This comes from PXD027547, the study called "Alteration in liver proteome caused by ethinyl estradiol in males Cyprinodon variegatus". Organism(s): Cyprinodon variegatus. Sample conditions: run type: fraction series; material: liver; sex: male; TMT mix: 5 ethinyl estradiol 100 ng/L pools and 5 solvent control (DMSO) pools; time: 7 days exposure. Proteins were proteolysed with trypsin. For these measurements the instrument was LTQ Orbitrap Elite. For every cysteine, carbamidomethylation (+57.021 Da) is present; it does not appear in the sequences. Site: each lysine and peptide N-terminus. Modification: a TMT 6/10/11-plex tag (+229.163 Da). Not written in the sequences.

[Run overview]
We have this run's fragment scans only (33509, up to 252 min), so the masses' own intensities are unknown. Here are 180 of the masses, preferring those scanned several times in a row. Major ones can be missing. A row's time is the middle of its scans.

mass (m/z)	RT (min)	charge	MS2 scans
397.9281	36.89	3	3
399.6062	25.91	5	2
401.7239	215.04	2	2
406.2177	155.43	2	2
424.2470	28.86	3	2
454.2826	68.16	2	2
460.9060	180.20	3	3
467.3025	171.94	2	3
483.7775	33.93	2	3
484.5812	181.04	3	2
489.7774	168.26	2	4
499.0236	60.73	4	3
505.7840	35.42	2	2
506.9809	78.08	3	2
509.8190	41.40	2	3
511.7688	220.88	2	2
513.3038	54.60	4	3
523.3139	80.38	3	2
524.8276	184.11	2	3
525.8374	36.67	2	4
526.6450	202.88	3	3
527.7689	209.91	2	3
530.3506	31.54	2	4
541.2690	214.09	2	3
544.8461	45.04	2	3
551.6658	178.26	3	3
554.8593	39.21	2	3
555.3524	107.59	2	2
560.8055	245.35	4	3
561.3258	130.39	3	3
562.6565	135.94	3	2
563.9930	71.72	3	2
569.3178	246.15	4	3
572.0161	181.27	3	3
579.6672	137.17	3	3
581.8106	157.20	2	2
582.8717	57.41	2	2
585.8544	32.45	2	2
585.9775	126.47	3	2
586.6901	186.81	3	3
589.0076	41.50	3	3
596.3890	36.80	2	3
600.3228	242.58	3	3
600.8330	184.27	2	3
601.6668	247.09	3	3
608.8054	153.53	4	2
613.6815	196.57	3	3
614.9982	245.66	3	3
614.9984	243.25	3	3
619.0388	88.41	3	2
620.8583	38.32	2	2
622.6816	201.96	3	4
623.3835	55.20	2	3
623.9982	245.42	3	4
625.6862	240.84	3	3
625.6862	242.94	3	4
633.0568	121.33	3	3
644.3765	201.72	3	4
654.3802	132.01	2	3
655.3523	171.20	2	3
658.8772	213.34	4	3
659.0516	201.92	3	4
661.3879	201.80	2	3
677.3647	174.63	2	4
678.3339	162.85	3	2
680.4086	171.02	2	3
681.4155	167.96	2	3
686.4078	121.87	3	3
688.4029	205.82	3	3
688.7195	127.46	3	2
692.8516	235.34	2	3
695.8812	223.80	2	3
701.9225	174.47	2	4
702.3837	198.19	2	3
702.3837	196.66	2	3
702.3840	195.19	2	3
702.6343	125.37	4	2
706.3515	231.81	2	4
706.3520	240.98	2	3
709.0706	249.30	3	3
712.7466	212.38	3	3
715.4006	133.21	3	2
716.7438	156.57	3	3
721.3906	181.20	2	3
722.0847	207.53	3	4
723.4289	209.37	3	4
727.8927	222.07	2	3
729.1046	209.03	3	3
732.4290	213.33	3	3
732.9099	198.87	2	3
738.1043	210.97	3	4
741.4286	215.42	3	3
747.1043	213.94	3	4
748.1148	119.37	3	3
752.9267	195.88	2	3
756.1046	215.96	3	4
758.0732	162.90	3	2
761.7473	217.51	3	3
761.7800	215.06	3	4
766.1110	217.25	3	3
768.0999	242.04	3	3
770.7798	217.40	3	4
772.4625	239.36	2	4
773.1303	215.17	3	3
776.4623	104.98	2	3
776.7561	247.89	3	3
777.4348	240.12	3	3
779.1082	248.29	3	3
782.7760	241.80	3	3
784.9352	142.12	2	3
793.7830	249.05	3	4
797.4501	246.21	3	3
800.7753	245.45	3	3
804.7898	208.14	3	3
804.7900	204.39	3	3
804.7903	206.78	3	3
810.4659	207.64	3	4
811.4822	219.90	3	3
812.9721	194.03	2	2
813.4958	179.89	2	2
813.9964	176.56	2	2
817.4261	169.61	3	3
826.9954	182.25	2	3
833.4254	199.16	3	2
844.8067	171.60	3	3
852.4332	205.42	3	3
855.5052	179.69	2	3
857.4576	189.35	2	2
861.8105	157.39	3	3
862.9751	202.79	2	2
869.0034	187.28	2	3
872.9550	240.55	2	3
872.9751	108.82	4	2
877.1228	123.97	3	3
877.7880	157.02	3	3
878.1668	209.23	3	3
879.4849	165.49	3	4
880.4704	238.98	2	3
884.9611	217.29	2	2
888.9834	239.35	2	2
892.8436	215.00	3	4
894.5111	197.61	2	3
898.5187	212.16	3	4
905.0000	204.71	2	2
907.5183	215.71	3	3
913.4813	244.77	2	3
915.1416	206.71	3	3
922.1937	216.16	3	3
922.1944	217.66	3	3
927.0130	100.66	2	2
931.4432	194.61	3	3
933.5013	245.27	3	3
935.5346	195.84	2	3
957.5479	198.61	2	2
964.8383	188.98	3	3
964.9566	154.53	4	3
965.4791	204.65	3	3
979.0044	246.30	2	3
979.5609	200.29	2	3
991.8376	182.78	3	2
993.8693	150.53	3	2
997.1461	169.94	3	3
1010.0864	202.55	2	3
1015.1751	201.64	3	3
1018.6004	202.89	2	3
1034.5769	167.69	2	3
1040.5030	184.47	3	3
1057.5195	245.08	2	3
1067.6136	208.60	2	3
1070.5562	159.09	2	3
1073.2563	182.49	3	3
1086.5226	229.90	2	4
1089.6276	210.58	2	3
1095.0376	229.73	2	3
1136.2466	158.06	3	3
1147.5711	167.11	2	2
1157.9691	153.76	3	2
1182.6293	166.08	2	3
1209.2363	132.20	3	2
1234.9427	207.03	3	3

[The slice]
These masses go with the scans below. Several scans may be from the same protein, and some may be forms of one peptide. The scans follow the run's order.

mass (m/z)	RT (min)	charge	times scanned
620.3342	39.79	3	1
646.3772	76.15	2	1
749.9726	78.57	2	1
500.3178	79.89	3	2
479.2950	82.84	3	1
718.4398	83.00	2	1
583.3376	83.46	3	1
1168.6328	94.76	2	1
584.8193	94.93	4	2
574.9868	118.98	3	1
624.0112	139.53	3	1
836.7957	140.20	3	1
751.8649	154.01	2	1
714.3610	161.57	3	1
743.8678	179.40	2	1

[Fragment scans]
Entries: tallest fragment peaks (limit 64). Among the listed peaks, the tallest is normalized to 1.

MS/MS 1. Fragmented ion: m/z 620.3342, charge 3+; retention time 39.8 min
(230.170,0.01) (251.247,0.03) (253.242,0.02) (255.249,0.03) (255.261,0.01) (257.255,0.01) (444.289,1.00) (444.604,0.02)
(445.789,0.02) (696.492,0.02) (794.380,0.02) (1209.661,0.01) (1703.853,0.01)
Identified fragments:
| m/z | ion |
|---|---|
| 794.380 | y8 |
| 1209.661 | b7 |
| 696.492 | a2 |
| 230.170 | intact tag |
Likeliest peptide: KHPEDGSAPYGSR
Assignment confidence: 60%
Other candidates: another sequence or form (confidence 40%)
Protein: Fructose-1,6-bisphosphatase 1 (A0A3Q2C6C7), if the peptide is right

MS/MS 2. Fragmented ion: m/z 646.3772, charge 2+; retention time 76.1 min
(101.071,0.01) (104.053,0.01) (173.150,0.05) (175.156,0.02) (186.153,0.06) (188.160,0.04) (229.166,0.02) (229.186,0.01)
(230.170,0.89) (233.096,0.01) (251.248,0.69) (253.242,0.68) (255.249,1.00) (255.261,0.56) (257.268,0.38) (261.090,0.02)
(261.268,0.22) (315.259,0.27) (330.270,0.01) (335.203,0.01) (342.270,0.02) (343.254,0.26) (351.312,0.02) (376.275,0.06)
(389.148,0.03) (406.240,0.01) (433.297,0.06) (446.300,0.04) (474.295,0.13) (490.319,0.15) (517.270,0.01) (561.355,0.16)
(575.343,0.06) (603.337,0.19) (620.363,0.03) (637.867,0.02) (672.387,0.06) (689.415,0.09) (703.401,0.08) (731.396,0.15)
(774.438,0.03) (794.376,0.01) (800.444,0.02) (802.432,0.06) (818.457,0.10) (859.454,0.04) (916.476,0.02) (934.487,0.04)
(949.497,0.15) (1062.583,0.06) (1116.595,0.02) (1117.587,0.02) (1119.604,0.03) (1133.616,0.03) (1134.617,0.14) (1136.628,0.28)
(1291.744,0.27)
Identified fragments:
| m/z | ion |
|---|---|
| 376.275 | y1 |
| 433.297 | y2 |
| 490.319 | y3 |
| 561.355 | y4 |
| 689.415 | y5 |
| 818.457 | y6 |
| 949.497 | y7 |
| 343.254 | b1 |
| 474.295 | b2 |
| 603.337 | b3 |
| 731.396 | b4 |
| 802.432 | b5 |
| 859.454 | b6 |
| 916.476 | b7 |
| 672.387 | y5-NH3 |
| 800.444 | y6-H2O |
| 315.259 | a1 |
| 446.300 | a2 |
| 575.343 | a3 |
| 703.401 | a4 |
| 774.438 | a5 |
| 637.867 | parent-NH3(2+) |
| 1291.744 | parent |
| 389.148 | int MEQ |
| 101.071 | immonium Q |
| 104.053 | immonium M |
| 230.170 | intact tag |
Likeliest peptide: IMEQAGGK
Assignment confidence: 99%
Other candidates: none found
Protein: Fructose-1,6-bisphosphatase 1 (A0A3Q2C6C7)

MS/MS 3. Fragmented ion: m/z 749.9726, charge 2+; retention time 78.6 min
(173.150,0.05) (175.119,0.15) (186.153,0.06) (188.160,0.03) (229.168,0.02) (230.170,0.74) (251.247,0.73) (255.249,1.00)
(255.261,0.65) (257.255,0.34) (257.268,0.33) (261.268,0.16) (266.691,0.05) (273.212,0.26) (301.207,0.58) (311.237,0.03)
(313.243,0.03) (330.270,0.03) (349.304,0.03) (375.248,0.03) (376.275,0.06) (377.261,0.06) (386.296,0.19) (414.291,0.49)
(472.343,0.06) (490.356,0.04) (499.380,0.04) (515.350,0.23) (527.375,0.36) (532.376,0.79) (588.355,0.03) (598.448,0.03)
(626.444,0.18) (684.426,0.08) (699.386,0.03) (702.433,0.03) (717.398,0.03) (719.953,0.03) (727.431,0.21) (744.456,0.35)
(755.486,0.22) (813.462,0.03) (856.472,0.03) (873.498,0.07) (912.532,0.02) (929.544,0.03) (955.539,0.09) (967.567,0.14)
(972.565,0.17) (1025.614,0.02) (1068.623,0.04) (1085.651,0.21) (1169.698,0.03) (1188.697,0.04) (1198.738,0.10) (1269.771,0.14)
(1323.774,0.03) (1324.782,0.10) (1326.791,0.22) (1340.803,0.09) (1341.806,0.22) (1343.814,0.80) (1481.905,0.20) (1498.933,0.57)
Identified fragments:
| m/z | ion |
|---|---|
| 175.119 | y1 |
| 532.376 | y2 |
| 744.456 | y4 |
| 873.498 | y5 |
| 972.565 | y6 |
| 1085.651 | y7 |
| 1198.738 | y8 |
| 301.207 | b1 |
| 414.291 | b2 |
| 527.375 | b3 |
| 626.444 | b4 |
| 755.486 | b5 |
| 967.567 | b7 |
| 515.350 | y2-NH3 |
| 727.431 | y4-NH3 |
| 856.472 | y5-NH3 |
| 955.539 | y6-NH3 |
| 1068.623 | y7-NH3 |
| 273.212 | a1 |
| 386.296 | a2 |
| 499.380 | a3 |
| 598.448 | a4 |
| 1498.933 | parent |
| 699.386 | int EPDK |
| 230.170 | intact tag |
Likeliest peptide: AIIVEPDKR
Assignment confidence: 99%
Other candidates: none found
Protein: Fructose-1,6-bisphosphatase 1 (A0A3Q2C6C7)

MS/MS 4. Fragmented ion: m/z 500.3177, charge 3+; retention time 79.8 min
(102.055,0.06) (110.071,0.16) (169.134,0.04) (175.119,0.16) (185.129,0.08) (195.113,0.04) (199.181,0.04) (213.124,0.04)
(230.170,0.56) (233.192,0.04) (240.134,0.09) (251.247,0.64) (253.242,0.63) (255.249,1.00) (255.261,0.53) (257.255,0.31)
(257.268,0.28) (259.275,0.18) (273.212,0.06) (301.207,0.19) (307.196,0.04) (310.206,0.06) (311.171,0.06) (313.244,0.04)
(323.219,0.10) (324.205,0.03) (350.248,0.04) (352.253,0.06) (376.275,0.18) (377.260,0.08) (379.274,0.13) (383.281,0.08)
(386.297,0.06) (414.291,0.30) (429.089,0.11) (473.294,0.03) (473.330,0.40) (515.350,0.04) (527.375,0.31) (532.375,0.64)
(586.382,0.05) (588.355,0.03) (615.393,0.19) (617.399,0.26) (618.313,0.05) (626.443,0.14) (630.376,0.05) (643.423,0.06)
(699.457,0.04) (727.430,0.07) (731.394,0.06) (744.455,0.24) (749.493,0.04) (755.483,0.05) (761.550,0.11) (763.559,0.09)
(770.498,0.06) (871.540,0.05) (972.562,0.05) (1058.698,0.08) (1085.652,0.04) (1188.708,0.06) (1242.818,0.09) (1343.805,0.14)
The same neutral mass as scan 3, at another charge. Shared peaks include scan 3's b3, b4, b5, y1, y2, y4, y6 and y7.
Identified fragments:
| m/z | ion |
|---|---|
| 175.119 | y1 |
| 532.375 | y2 |
| 324.205 | y3(2+) |
| 744.455 | y4 |
| 972.562 | y6 |
| 1085.652 | y7 |
| 301.207 | b1 |
| 414.291 | b2 |
| 527.375 | b3 |
| 626.443 | b4 |
| 755.483 | b5 |
| 515.350 | y2-NH3 |
| 630.376 | y3-NH3 |
| 727.430 | y4-NH3 |
| 273.212 | a1 |
| 386.297 | a2 |
| 102.055 | immonium E |
| 230.170 | intact tag |
Likeliest peptide: AIIVEPDKR
Assignment confidence: 99%
Other candidates: none found
Protein: Fructose-1,6-bisphosphatase 1 (A0A3Q2C6C7)

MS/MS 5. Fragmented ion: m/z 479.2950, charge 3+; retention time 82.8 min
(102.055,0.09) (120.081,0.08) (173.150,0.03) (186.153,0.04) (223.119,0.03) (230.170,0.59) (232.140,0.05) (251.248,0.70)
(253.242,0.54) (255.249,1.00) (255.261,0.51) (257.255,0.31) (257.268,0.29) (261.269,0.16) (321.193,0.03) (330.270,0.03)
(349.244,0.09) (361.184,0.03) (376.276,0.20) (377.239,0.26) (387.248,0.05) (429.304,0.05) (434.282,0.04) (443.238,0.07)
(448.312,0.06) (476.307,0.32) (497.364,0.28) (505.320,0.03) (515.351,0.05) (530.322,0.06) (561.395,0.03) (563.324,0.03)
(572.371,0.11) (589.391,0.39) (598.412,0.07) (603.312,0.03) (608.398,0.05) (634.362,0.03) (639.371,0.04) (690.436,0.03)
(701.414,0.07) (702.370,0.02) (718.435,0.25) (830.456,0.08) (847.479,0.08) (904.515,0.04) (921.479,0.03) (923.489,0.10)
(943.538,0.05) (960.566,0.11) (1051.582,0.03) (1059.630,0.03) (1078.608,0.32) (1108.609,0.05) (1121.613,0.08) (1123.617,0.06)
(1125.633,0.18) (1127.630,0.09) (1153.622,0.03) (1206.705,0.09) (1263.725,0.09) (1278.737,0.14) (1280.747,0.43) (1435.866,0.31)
Identified fragments:
| m/z | ion |
|---|---|
| 376.276 | y1 |
| 960.566 | y6 |
| 1059.630 | y7 |
| 530.322 | y7(2+) |
| 377.239 | b1 |
| 476.307 | b2 |
| 589.391 | b3 |
| 718.435 | b4 |
| 847.479 | b5 |
| 515.351 | y2-NH3 |
| 572.371 | y3-NH3 |
| 701.414 | y4-NH3 |
| 830.456 | y5-NH3 |
| 943.538 | y6-NH3 |
| 349.244 | a1 |
| 448.312 | a2 |
| 561.395 | a3 |
| 690.436 | a4 |
| 1435.866 | parent |
| 102.055 | immonium E |
| 120.081 | immonium F |
| 230.170 | intact tag |
Likeliest peptide: FVLEEGRK
Assignment confidence: 99%
Other candidates: none found
Protein: Fructose-1,6-bisphosphatase 1 (A0A3Q2C6C7)

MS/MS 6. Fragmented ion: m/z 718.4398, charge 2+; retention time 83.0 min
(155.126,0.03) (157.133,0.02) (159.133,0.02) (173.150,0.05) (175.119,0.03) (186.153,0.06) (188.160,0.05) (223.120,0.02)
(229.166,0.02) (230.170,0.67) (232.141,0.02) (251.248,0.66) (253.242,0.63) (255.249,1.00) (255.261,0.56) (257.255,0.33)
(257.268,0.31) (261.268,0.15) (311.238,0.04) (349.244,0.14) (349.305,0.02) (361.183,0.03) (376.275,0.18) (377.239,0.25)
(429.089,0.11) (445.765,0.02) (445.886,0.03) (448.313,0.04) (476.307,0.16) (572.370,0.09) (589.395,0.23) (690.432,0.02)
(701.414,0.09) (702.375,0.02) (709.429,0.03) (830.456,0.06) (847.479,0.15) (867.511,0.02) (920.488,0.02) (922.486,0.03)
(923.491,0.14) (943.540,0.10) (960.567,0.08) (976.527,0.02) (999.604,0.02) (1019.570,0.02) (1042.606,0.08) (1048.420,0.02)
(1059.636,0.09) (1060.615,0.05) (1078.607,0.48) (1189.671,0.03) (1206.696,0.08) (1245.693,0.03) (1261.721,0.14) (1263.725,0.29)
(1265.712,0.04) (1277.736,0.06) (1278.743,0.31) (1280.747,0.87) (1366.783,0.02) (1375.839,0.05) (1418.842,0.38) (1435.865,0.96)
The same neutral mass as scan 5, in a different charge state and at about the same time. The peaks in common include that scan's b1, b2, b3, b5, y1, y6 and y7.
Identified fragments:
| m/z | ion |
|---|---|
| 376.275 | y1 |
| 960.567 | y6 |
| 1059.636 | y7 |
| 377.239 | b1 |
| 476.307 | b2 |
| 589.395 | b3 |
| 847.479 | b5 |
| 572.370 | y3-NH3 |
| 701.414 | y4-NH3 |
| 830.456 | y5-NH3 |
| 943.540 | y6-NH3 |
| 349.244 | a1 |
| 448.313 | a2 |
| 709.429 | parent-H2O(2+) |
| 1435.865 | parent |
| 230.170 | intact tag |
Likeliest peptide: FVLEEGRK
Assignment confidence: 99%
Other candidates: none found
Protein: Fructose-1,6-bisphosphatase 1 (A0A3Q2C6C7)

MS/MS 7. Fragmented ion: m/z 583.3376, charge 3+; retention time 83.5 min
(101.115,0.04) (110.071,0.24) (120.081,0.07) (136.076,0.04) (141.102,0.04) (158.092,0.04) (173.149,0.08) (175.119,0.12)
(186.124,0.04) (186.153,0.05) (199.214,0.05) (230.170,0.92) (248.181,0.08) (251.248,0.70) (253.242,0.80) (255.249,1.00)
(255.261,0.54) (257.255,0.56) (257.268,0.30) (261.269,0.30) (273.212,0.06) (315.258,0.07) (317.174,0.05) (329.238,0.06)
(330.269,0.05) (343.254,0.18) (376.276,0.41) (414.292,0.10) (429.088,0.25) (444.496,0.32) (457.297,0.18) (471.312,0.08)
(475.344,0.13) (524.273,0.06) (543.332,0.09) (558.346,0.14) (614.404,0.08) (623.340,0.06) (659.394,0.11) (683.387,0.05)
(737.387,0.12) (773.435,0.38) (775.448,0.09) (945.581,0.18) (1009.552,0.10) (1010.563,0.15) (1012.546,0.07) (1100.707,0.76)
Identified fragments:
| m/z | ion |
|---|---|
| 376.276 | y1 |
| 475.344 | y2 |
| 775.448 | y5 |
| 343.254 | b1 |
| 414.292 | b2 |
| 471.312 | b3 |
| 558.346 | b4 |
| 659.394 | b5 |
| 773.435 | b6 |
| 315.258 | a1 |
| 230.170 | intact tag |
Likeliest peptide: IAGSTNVTGDQVK
Assignment confidence: 99%
Other candidates: none found
Protein: Fructose-1,6-bisphosphatase 1 (A0A3Q2C6C7)

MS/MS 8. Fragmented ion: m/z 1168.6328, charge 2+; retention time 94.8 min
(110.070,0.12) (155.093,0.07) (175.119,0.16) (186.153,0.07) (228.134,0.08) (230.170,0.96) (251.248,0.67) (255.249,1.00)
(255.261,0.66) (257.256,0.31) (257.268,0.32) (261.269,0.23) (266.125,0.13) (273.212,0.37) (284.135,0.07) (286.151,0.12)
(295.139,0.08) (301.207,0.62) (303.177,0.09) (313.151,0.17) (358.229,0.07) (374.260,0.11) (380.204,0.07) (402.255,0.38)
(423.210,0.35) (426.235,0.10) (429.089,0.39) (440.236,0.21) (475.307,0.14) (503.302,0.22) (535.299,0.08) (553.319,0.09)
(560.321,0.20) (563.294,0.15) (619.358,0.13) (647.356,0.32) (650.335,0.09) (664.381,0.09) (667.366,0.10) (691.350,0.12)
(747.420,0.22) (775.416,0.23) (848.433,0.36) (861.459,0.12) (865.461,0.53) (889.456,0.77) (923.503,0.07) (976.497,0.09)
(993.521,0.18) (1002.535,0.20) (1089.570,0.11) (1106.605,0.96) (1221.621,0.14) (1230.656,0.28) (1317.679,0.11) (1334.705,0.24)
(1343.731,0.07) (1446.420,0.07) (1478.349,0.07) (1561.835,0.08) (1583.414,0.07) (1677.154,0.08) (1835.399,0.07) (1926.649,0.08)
Identified fragments:
| m/z | ion |
|---|---|
| 175.119 | y1 |
| 303.177 | y2 |
| 440.236 | y3 |
| 553.319 | y4 |
| 667.366 | y5 |
| 865.461 | y7 |
| 993.521 | y8 |
| 1106.605 | y9 |
| 1221.621 | y10 |
| 1334.705 | y11 |
| 1561.835 | y13 |
| 301.207 | b1 |
| 402.255 | b2 |
| 503.302 | b3 |
| 560.321 | b4 |
| 647.356 | b5 |
| 775.416 | b6 |
| 889.456 | b7 |
| 1002.535 | b8 |
| 1230.656 | b10 |
| 1343.731 | b11 |
| 286.151 | y2-NH3 |
| 423.210 | y3-NH3 |
| 650.335 | y5-NH3 |
| 848.433 | y7-NH3 |
| 976.497 | y8-NH3 |
| 1089.570 | y9-NH3 |
| 1317.679 | y11-NH3 |
| 273.212 | a1 |
| 374.260 | a2 |
| 475.307 | a3 |
| 619.358 | a5 |
| 747.420 | a6 |
| 861.459 | a7 |
| 228.134 | int NI |
| 266.125 | int HQ |
| 295.139 | int PTN-H2O |
| 313.151 | int PTN |
| 426.235 | int PTNI |
| 563.294 | int PTNIH |
| 691.350 | int PTNIHQ |
| 110.070 | immonium H |
| 230.170 | intact tag |
Likeliest peptide: ATTGSQNILDIQPTNIHQR
Assignment confidence: 99%
Other candidates: none found
Protein: Fructose-1,6-bisphosphatase 1 (A0A3Q2C6C7)

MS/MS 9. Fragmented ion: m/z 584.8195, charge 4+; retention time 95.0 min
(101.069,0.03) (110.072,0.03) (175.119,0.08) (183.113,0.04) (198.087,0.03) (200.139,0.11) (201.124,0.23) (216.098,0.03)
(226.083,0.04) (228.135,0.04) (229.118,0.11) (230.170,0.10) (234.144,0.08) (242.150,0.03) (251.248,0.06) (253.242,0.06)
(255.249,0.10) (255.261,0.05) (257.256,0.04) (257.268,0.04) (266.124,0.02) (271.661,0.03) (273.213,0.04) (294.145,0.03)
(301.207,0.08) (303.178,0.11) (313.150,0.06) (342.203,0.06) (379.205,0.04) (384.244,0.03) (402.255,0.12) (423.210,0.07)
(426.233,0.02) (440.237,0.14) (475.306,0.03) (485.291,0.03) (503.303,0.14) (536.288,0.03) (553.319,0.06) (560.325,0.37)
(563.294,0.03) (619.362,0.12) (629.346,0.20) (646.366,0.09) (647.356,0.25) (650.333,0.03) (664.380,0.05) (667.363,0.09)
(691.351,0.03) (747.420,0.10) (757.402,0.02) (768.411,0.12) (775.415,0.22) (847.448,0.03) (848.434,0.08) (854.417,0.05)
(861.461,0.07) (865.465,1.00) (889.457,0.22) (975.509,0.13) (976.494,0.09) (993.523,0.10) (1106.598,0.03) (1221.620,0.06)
The same neutral mass as scan 8, at another charge and at about the same time. Shared peaks include scan 8's y1, y2, y3, y4, y5, y7, y8 and y9.
Identified fragments:
| m/z | ion |
|---|---|
| 175.119 | y1 |
| 303.178 | y2 |
| 440.237 | y3 |
| 553.319 | y4 |
| 667.363 | y5 |
| 768.411 | y6 |
| 865.465 | y7 |
| 993.523 | y8 |
| 1106.598 | y9 |
| 301.207 | b1 |
| 402.255 | b2 |
| 503.303 | b3 |
| 560.325 | b4 |
| 647.356 | b5 |
| 775.415 | b6 |
| 889.457 | b7 |
| 423.210 | y3-NH3 |
| 650.333 | y5-NH3 |
| 847.448 | y7-H2O |
| 848.434 | y7-NH3 |
| 975.509 | y8-H2O |
| 976.494 | y8-NH3 |
| 384.244 | b2-H2O |
| 485.291 | b3-H2O |
| 629.346 | b5-H2O |
| 757.402 | b6-H2O |
| 273.213 | a1 |
| 475.306 | a3 |
| 619.362 | a5 |
| 747.420 | a6 |
| 861.461 | a7 |
| 198.087 | int SQ-H2O |
| 200.139 | int NI-CO |
| 201.124 | int LD-CO |
| 216.098 | int SQ |
| 228.135 | int NI |
| 229.118 | int LD |
| 242.150 | int IQ |
| 266.124 | int HQ |
| 313.150 | int PTN |
| 342.203 | int ILD |
| 426.233 | int PTNI |
| 563.294 | int PTNIH |
| 691.351 | int PTNIHQ |
| 110.072 | immonium H |
| 230.170 | intact tag |
Likeliest peptide: ATTGSQNILDIQPTNIHQR
Assignment confidence: 99%
Other candidates: none found
Protein: Fructose-1,6-bisphosphatase 1 (A0A3Q2C6C7)

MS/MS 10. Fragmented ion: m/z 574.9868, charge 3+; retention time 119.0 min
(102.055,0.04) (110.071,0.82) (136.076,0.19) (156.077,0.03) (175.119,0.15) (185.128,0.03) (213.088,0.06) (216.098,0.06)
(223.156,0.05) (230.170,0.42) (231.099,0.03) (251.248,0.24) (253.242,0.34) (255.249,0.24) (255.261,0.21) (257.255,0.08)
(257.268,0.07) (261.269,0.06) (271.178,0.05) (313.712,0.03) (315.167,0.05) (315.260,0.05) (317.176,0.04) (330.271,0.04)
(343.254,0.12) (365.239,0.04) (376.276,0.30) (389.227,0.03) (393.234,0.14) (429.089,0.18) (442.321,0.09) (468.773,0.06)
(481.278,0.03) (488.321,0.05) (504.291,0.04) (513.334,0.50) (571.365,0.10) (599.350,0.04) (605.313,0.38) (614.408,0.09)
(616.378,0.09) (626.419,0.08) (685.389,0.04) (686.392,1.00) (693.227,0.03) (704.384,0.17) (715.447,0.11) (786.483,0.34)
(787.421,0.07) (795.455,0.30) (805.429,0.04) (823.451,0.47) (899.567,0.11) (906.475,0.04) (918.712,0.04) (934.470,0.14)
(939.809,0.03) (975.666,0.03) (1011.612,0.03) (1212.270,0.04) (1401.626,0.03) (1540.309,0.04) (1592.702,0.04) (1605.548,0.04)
Identified fragments:
| m/z | ion |
|---|---|
| 376.276 | y1 |
| 513.334 | y2 |
| 626.419 | y3 |
| 313.712 | y3(2+) |
| 393.234 | b1 |
| 605.313 | b3 |
| 704.384 | b4 |
| 805.429 | b5 |
| 934.470 | b6 |
| 787.421 | b5-H2O |
| 365.239 | a1 |
| 906.475 | a6 |
| 102.055 | immonium E |
| 110.071 | immonium H |
| 136.076 | immonium Y |
| 230.170 | intact tag |
Likeliest peptide: YPDVTEYLHK
Assignment confidence: 99%
Other candidates: none found
Protein: Fructose-1,6-bisphosphatase 1 (A0A3Q2C6C7)

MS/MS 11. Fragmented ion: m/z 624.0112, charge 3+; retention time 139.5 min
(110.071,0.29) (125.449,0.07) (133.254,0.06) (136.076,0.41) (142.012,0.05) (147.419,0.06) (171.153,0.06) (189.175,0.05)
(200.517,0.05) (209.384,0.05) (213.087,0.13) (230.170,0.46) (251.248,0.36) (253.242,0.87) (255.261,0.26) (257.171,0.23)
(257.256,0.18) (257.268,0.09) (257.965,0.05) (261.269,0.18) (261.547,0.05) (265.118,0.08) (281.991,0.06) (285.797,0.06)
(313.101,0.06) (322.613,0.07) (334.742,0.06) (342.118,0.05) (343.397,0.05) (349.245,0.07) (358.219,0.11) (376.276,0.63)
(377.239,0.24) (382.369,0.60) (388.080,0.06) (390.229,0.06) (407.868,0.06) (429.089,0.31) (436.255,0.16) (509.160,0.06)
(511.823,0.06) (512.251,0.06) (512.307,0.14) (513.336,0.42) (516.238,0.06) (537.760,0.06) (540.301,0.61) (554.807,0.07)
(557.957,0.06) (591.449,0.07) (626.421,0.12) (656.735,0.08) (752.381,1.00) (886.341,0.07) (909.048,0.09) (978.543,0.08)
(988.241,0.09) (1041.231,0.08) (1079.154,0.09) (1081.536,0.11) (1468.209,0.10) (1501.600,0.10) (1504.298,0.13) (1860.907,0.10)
Against scan 10, this peptide measures about 147.07 Da heavier. Shared peaks include scan 10's y1, y2 and y3. Moved by the same mass: that scan's b1 to 540.301 (b2 here), b3 to 752.381 (b4 here), b6 to 1081.536 (b7 here).
Identified fragments:
| m/z | ion |
|---|---|
| 376.276 | y1 |
| 513.336 | y2 |
| 257.171 | y2(2+) |
| 626.421 | y3 |
| 377.239 | b1 |
| 540.301 | b2 |
| 752.381 | b4 |
| 1081.536 | b7 |
| 349.245 | a1 |
| 512.307 | a2 |
| 110.071 | immonium H |
| 136.076 | immonium Y |
| 230.170 | intact tag |
Likeliest peptide: FYPDVTEYLHK
Assignment confidence: 99%
Other candidates: none found
Protein: Fructose-1,6-bisphosphatase 1 (A0A3Q2C6C7)

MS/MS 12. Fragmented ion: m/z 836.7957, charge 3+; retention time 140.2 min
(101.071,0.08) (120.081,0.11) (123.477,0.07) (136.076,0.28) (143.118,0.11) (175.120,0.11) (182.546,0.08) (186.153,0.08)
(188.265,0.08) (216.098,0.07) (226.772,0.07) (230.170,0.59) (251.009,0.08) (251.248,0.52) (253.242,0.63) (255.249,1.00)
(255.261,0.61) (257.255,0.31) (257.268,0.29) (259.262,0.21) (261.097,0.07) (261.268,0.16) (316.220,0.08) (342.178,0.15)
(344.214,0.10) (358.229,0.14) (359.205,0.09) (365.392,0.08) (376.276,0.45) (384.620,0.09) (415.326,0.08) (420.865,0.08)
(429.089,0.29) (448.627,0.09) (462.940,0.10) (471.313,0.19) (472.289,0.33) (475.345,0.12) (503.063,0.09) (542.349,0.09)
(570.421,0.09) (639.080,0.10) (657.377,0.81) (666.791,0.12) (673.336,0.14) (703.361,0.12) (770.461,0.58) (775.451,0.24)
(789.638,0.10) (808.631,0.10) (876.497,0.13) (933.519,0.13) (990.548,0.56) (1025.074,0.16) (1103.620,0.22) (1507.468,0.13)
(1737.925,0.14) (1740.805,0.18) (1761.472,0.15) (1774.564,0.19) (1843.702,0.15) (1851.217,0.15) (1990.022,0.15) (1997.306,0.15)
Against scan 7, this peptide measures about 760.37 Da heavier. Recurring here: that scan's y1, y2 and y5. Shifted by that mass: scan 7's b1 to 1103.620 (b9 here).
Identified fragments:
| m/z | ion |
|---|---|
| 376.276 | y1 |
| 475.345 | y2 |
| 775.451 | y5 |
| 876.497 | y6 |
| 358.229 | b2 |
| 471.313 | b3 |
| 542.349 | b4 |
| 657.377 | b5 |
| 770.461 | b6 |
| 933.519 | b7 |
| 990.548 | b8 |
| 1103.620 | b9 |
| 216.098 | int AGS |
| 101.071 | immonium Q |
| 136.076 | immonium Y |
| 230.170 | intact tag |
Likeliest peptide: AGIAN[+0.9840]LYGIAGSTNVTGDQVK
Assignment confidence: 99%
Other candidates: none found
Protein: Fructose-1,6-bisphosphatase 1 (A0A3Q2C6C7)

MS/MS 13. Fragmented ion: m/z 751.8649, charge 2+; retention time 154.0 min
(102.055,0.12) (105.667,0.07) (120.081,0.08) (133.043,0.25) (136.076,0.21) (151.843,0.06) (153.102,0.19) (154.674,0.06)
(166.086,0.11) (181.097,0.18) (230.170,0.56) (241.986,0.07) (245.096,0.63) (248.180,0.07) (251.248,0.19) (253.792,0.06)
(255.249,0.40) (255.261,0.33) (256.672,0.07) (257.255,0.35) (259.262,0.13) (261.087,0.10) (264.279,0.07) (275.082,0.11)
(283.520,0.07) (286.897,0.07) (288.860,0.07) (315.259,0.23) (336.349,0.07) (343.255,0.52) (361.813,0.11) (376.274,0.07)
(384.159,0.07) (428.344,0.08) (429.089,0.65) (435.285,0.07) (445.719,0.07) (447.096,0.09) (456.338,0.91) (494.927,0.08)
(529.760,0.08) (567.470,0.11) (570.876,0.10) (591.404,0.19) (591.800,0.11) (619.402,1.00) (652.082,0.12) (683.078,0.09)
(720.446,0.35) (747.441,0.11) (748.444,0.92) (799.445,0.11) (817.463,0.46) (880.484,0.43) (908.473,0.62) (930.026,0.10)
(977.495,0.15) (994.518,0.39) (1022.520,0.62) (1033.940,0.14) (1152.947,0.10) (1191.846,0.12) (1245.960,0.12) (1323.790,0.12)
Identified fragments:
| m/z | ion |
|---|---|
| 166.086 | y1 |
| 384.159 | y3 |
| 343.255 | b1 |
| 456.338 | b2 |
| 619.402 | b3 |
| 748.444 | b4 |
| 908.473 | b5 |
| 1022.520 | b6 |
| 315.259 | a1 |
| 428.344 | a2 |
| 591.404 | a3 |
| 720.446 | a4 |
| 880.484 | a5 |
| 994.518 | a6 |
| 102.055 | immonium E |
| 120.081 | immonium F |
| 133.043 | immonium C(cam) |
| 136.076 | immonium Y |
| 230.170 | intact tag |
Likeliest peptide: LLYECNPM[+15.9949]AF
Assignment confidence: 85%
Other candidates: LLYECNP[+15.9949]MAF (confidence 10%)
The site of the modification is ambiguous.
Protein: Fructose-1,6-bisphosphatase 1 (A0A3Q2C6C7)

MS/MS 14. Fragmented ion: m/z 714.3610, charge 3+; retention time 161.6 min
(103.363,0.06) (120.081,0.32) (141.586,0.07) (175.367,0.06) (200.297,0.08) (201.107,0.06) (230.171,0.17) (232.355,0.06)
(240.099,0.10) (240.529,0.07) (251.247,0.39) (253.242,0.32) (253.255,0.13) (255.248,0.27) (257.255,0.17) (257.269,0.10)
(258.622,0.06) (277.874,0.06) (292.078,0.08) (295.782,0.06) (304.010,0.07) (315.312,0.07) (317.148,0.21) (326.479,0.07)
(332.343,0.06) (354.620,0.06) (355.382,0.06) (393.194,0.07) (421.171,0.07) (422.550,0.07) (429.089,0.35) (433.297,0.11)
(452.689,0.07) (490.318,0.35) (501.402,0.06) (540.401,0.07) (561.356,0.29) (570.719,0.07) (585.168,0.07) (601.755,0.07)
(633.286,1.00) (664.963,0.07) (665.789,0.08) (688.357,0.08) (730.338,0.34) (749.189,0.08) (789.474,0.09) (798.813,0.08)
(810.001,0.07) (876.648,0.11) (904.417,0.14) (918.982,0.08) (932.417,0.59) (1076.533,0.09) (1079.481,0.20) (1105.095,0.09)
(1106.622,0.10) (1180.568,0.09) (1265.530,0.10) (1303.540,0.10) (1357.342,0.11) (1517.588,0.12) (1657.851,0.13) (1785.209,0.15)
Relative to scan 2, this peptide measures about 849.32 Da heavier. Shared peaks include that scan's y2, y3 and y4.
Identified fragments:
| m/z | ion |
|---|---|
| 433.297 | y2 |
| 490.318 | y3 |
| 561.356 | y4 |
| 633.286 | b3 |
| 730.338 | b4 |
| 932.417 | b6 |
| 1079.481 | b7 |
| 904.417 | a6 |
| 120.081 | immonium F |
| 230.171 | intact tag |
Likeliest peptide: ECNPMAFIMEQAGGK
Assignment confidence: 99%
Other candidates: none found
Protein: Fructose-1,6-bisphosphatase 1 (A0A3Q2C6C7)

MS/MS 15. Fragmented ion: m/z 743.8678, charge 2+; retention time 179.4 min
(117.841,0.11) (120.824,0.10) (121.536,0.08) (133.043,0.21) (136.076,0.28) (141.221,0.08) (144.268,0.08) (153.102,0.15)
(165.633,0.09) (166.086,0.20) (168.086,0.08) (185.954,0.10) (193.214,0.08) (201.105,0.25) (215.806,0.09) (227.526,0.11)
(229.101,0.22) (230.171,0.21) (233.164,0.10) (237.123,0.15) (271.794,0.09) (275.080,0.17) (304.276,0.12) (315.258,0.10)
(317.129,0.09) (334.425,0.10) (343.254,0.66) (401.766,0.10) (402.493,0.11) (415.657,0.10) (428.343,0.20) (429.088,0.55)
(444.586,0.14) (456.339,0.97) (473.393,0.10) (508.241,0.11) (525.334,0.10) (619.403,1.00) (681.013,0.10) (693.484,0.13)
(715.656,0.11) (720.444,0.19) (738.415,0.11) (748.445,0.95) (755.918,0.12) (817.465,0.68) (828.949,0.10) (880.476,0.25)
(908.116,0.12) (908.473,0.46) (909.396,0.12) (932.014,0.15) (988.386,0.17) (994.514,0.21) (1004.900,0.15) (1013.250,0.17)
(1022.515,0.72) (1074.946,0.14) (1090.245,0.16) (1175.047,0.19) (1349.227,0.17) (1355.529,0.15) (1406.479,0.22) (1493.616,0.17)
Relative to scan 13, the neutral mass is about 15.99 Da lighter. Shared peaks include scan 13's b1, b2, b3, b4, b5, b6 and y1.
Identified fragments:
| m/z | ion |
|---|---|
| 166.086 | y1 |
| 237.123 | y2 |
| 343.254 | b1 |
| 456.339 | b2 |
| 619.403 | b3 |
| 748.445 | b4 |
| 908.473 | b5 |
| 1022.515 | b6 |
| 315.258 | a1 |
| 428.343 | a2 |
| 720.444 | a4 |
| 880.476 | a5 |
| 201.105 | int PM-CO |
| 229.101 | int PM |
| 275.080 | int CN |
| 133.043 | immonium C(cam) |
| 136.076 | immonium Y |
| 230.171 | intact tag |
Likeliest peptide: LLYECNPMAF
Assignment confidence: 99%
Other candidates: none found
Protein: Fructose-1,6-bisphosphatase 1 (A0A3Q2C6C7)

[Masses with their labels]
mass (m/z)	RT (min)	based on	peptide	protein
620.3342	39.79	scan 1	KHPEDGSAPYGSR (uncertain)	Fructose-1,6-bisphosphatase 1 (A0A3Q2C6C7), if the peptide is right
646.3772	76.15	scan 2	IMEQAGGK	Fructose-1,6-bisphosphatase 1 (A0A3Q2C6C7)
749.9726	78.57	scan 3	AIIVEPDKR	Fructose-1,6-bisphosphatase 1 (A0A3Q2C6C7)
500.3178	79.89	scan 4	AIIVEPDKR	Fructose-1,6-bisphosphatase 1 (A0A3Q2C6C7)
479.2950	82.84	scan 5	FVLEEGRK	Fructose-1,6-bisphosphatase 1 (A0A3Q2C6C7)
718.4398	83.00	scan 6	FVLEEGRK	Fructose-1,6-bisphosphatase 1 (A0A3Q2C6C7)
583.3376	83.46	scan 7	IAGSTNVTGDQVK	Fructose-1,6-bisphosphatase 1 (A0A3Q2C6C7)
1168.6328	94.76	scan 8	ATTGSQNILDIQPTNIHQR	Fructose-1,6-bisphosphatase 1 (A0A3Q2C6C7)
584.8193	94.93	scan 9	ATTGSQNILDIQPTNIHQR	Fructose-1,6-bisphosphatase 1 (A0A3Q2C6C7)
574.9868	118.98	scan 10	YPDVTEYLHK	Fructose-1,6-bisphosphatase 1 (A0A3Q2C6C7)
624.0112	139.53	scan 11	FYPDVTEYLHK	Fructose-1,6-bisphosphatase 1 (A0A3Q2C6C7)
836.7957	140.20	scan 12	AGIAN[+0.9840]LYGIAGSTNVTGDQVK	Fructose-1,6-bisphosphatase 1 (A0A3Q2C6C7)
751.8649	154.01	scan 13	LLYECNPM[+15.9949]AF (site uncertain)	Fructose-1,6-bisphosphatase 1 (A0A3Q2C6C7)
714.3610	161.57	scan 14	ECNPMAFIMEQAGGK	Fructose-1,6-bisphosphatase 1 (A0A3Q2C6C7)
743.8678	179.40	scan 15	LLYECNPMAF	Fructose-1,6-bisphosphatase 1 (A0A3Q2C6C7)

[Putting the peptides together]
- Scans 2, 3, 4, 5, 6, 7, 8, 9, 10, 11, 12, 13, 14 and 15: 10 peptides of Fructose-1,6-bisphosphatase 1 (A0A3Q2C6C7). These scans cover residues 40-47, 75-95, 126-134, 243-253 and 301-337 of its 360 residues. Scan 1 may belong here too.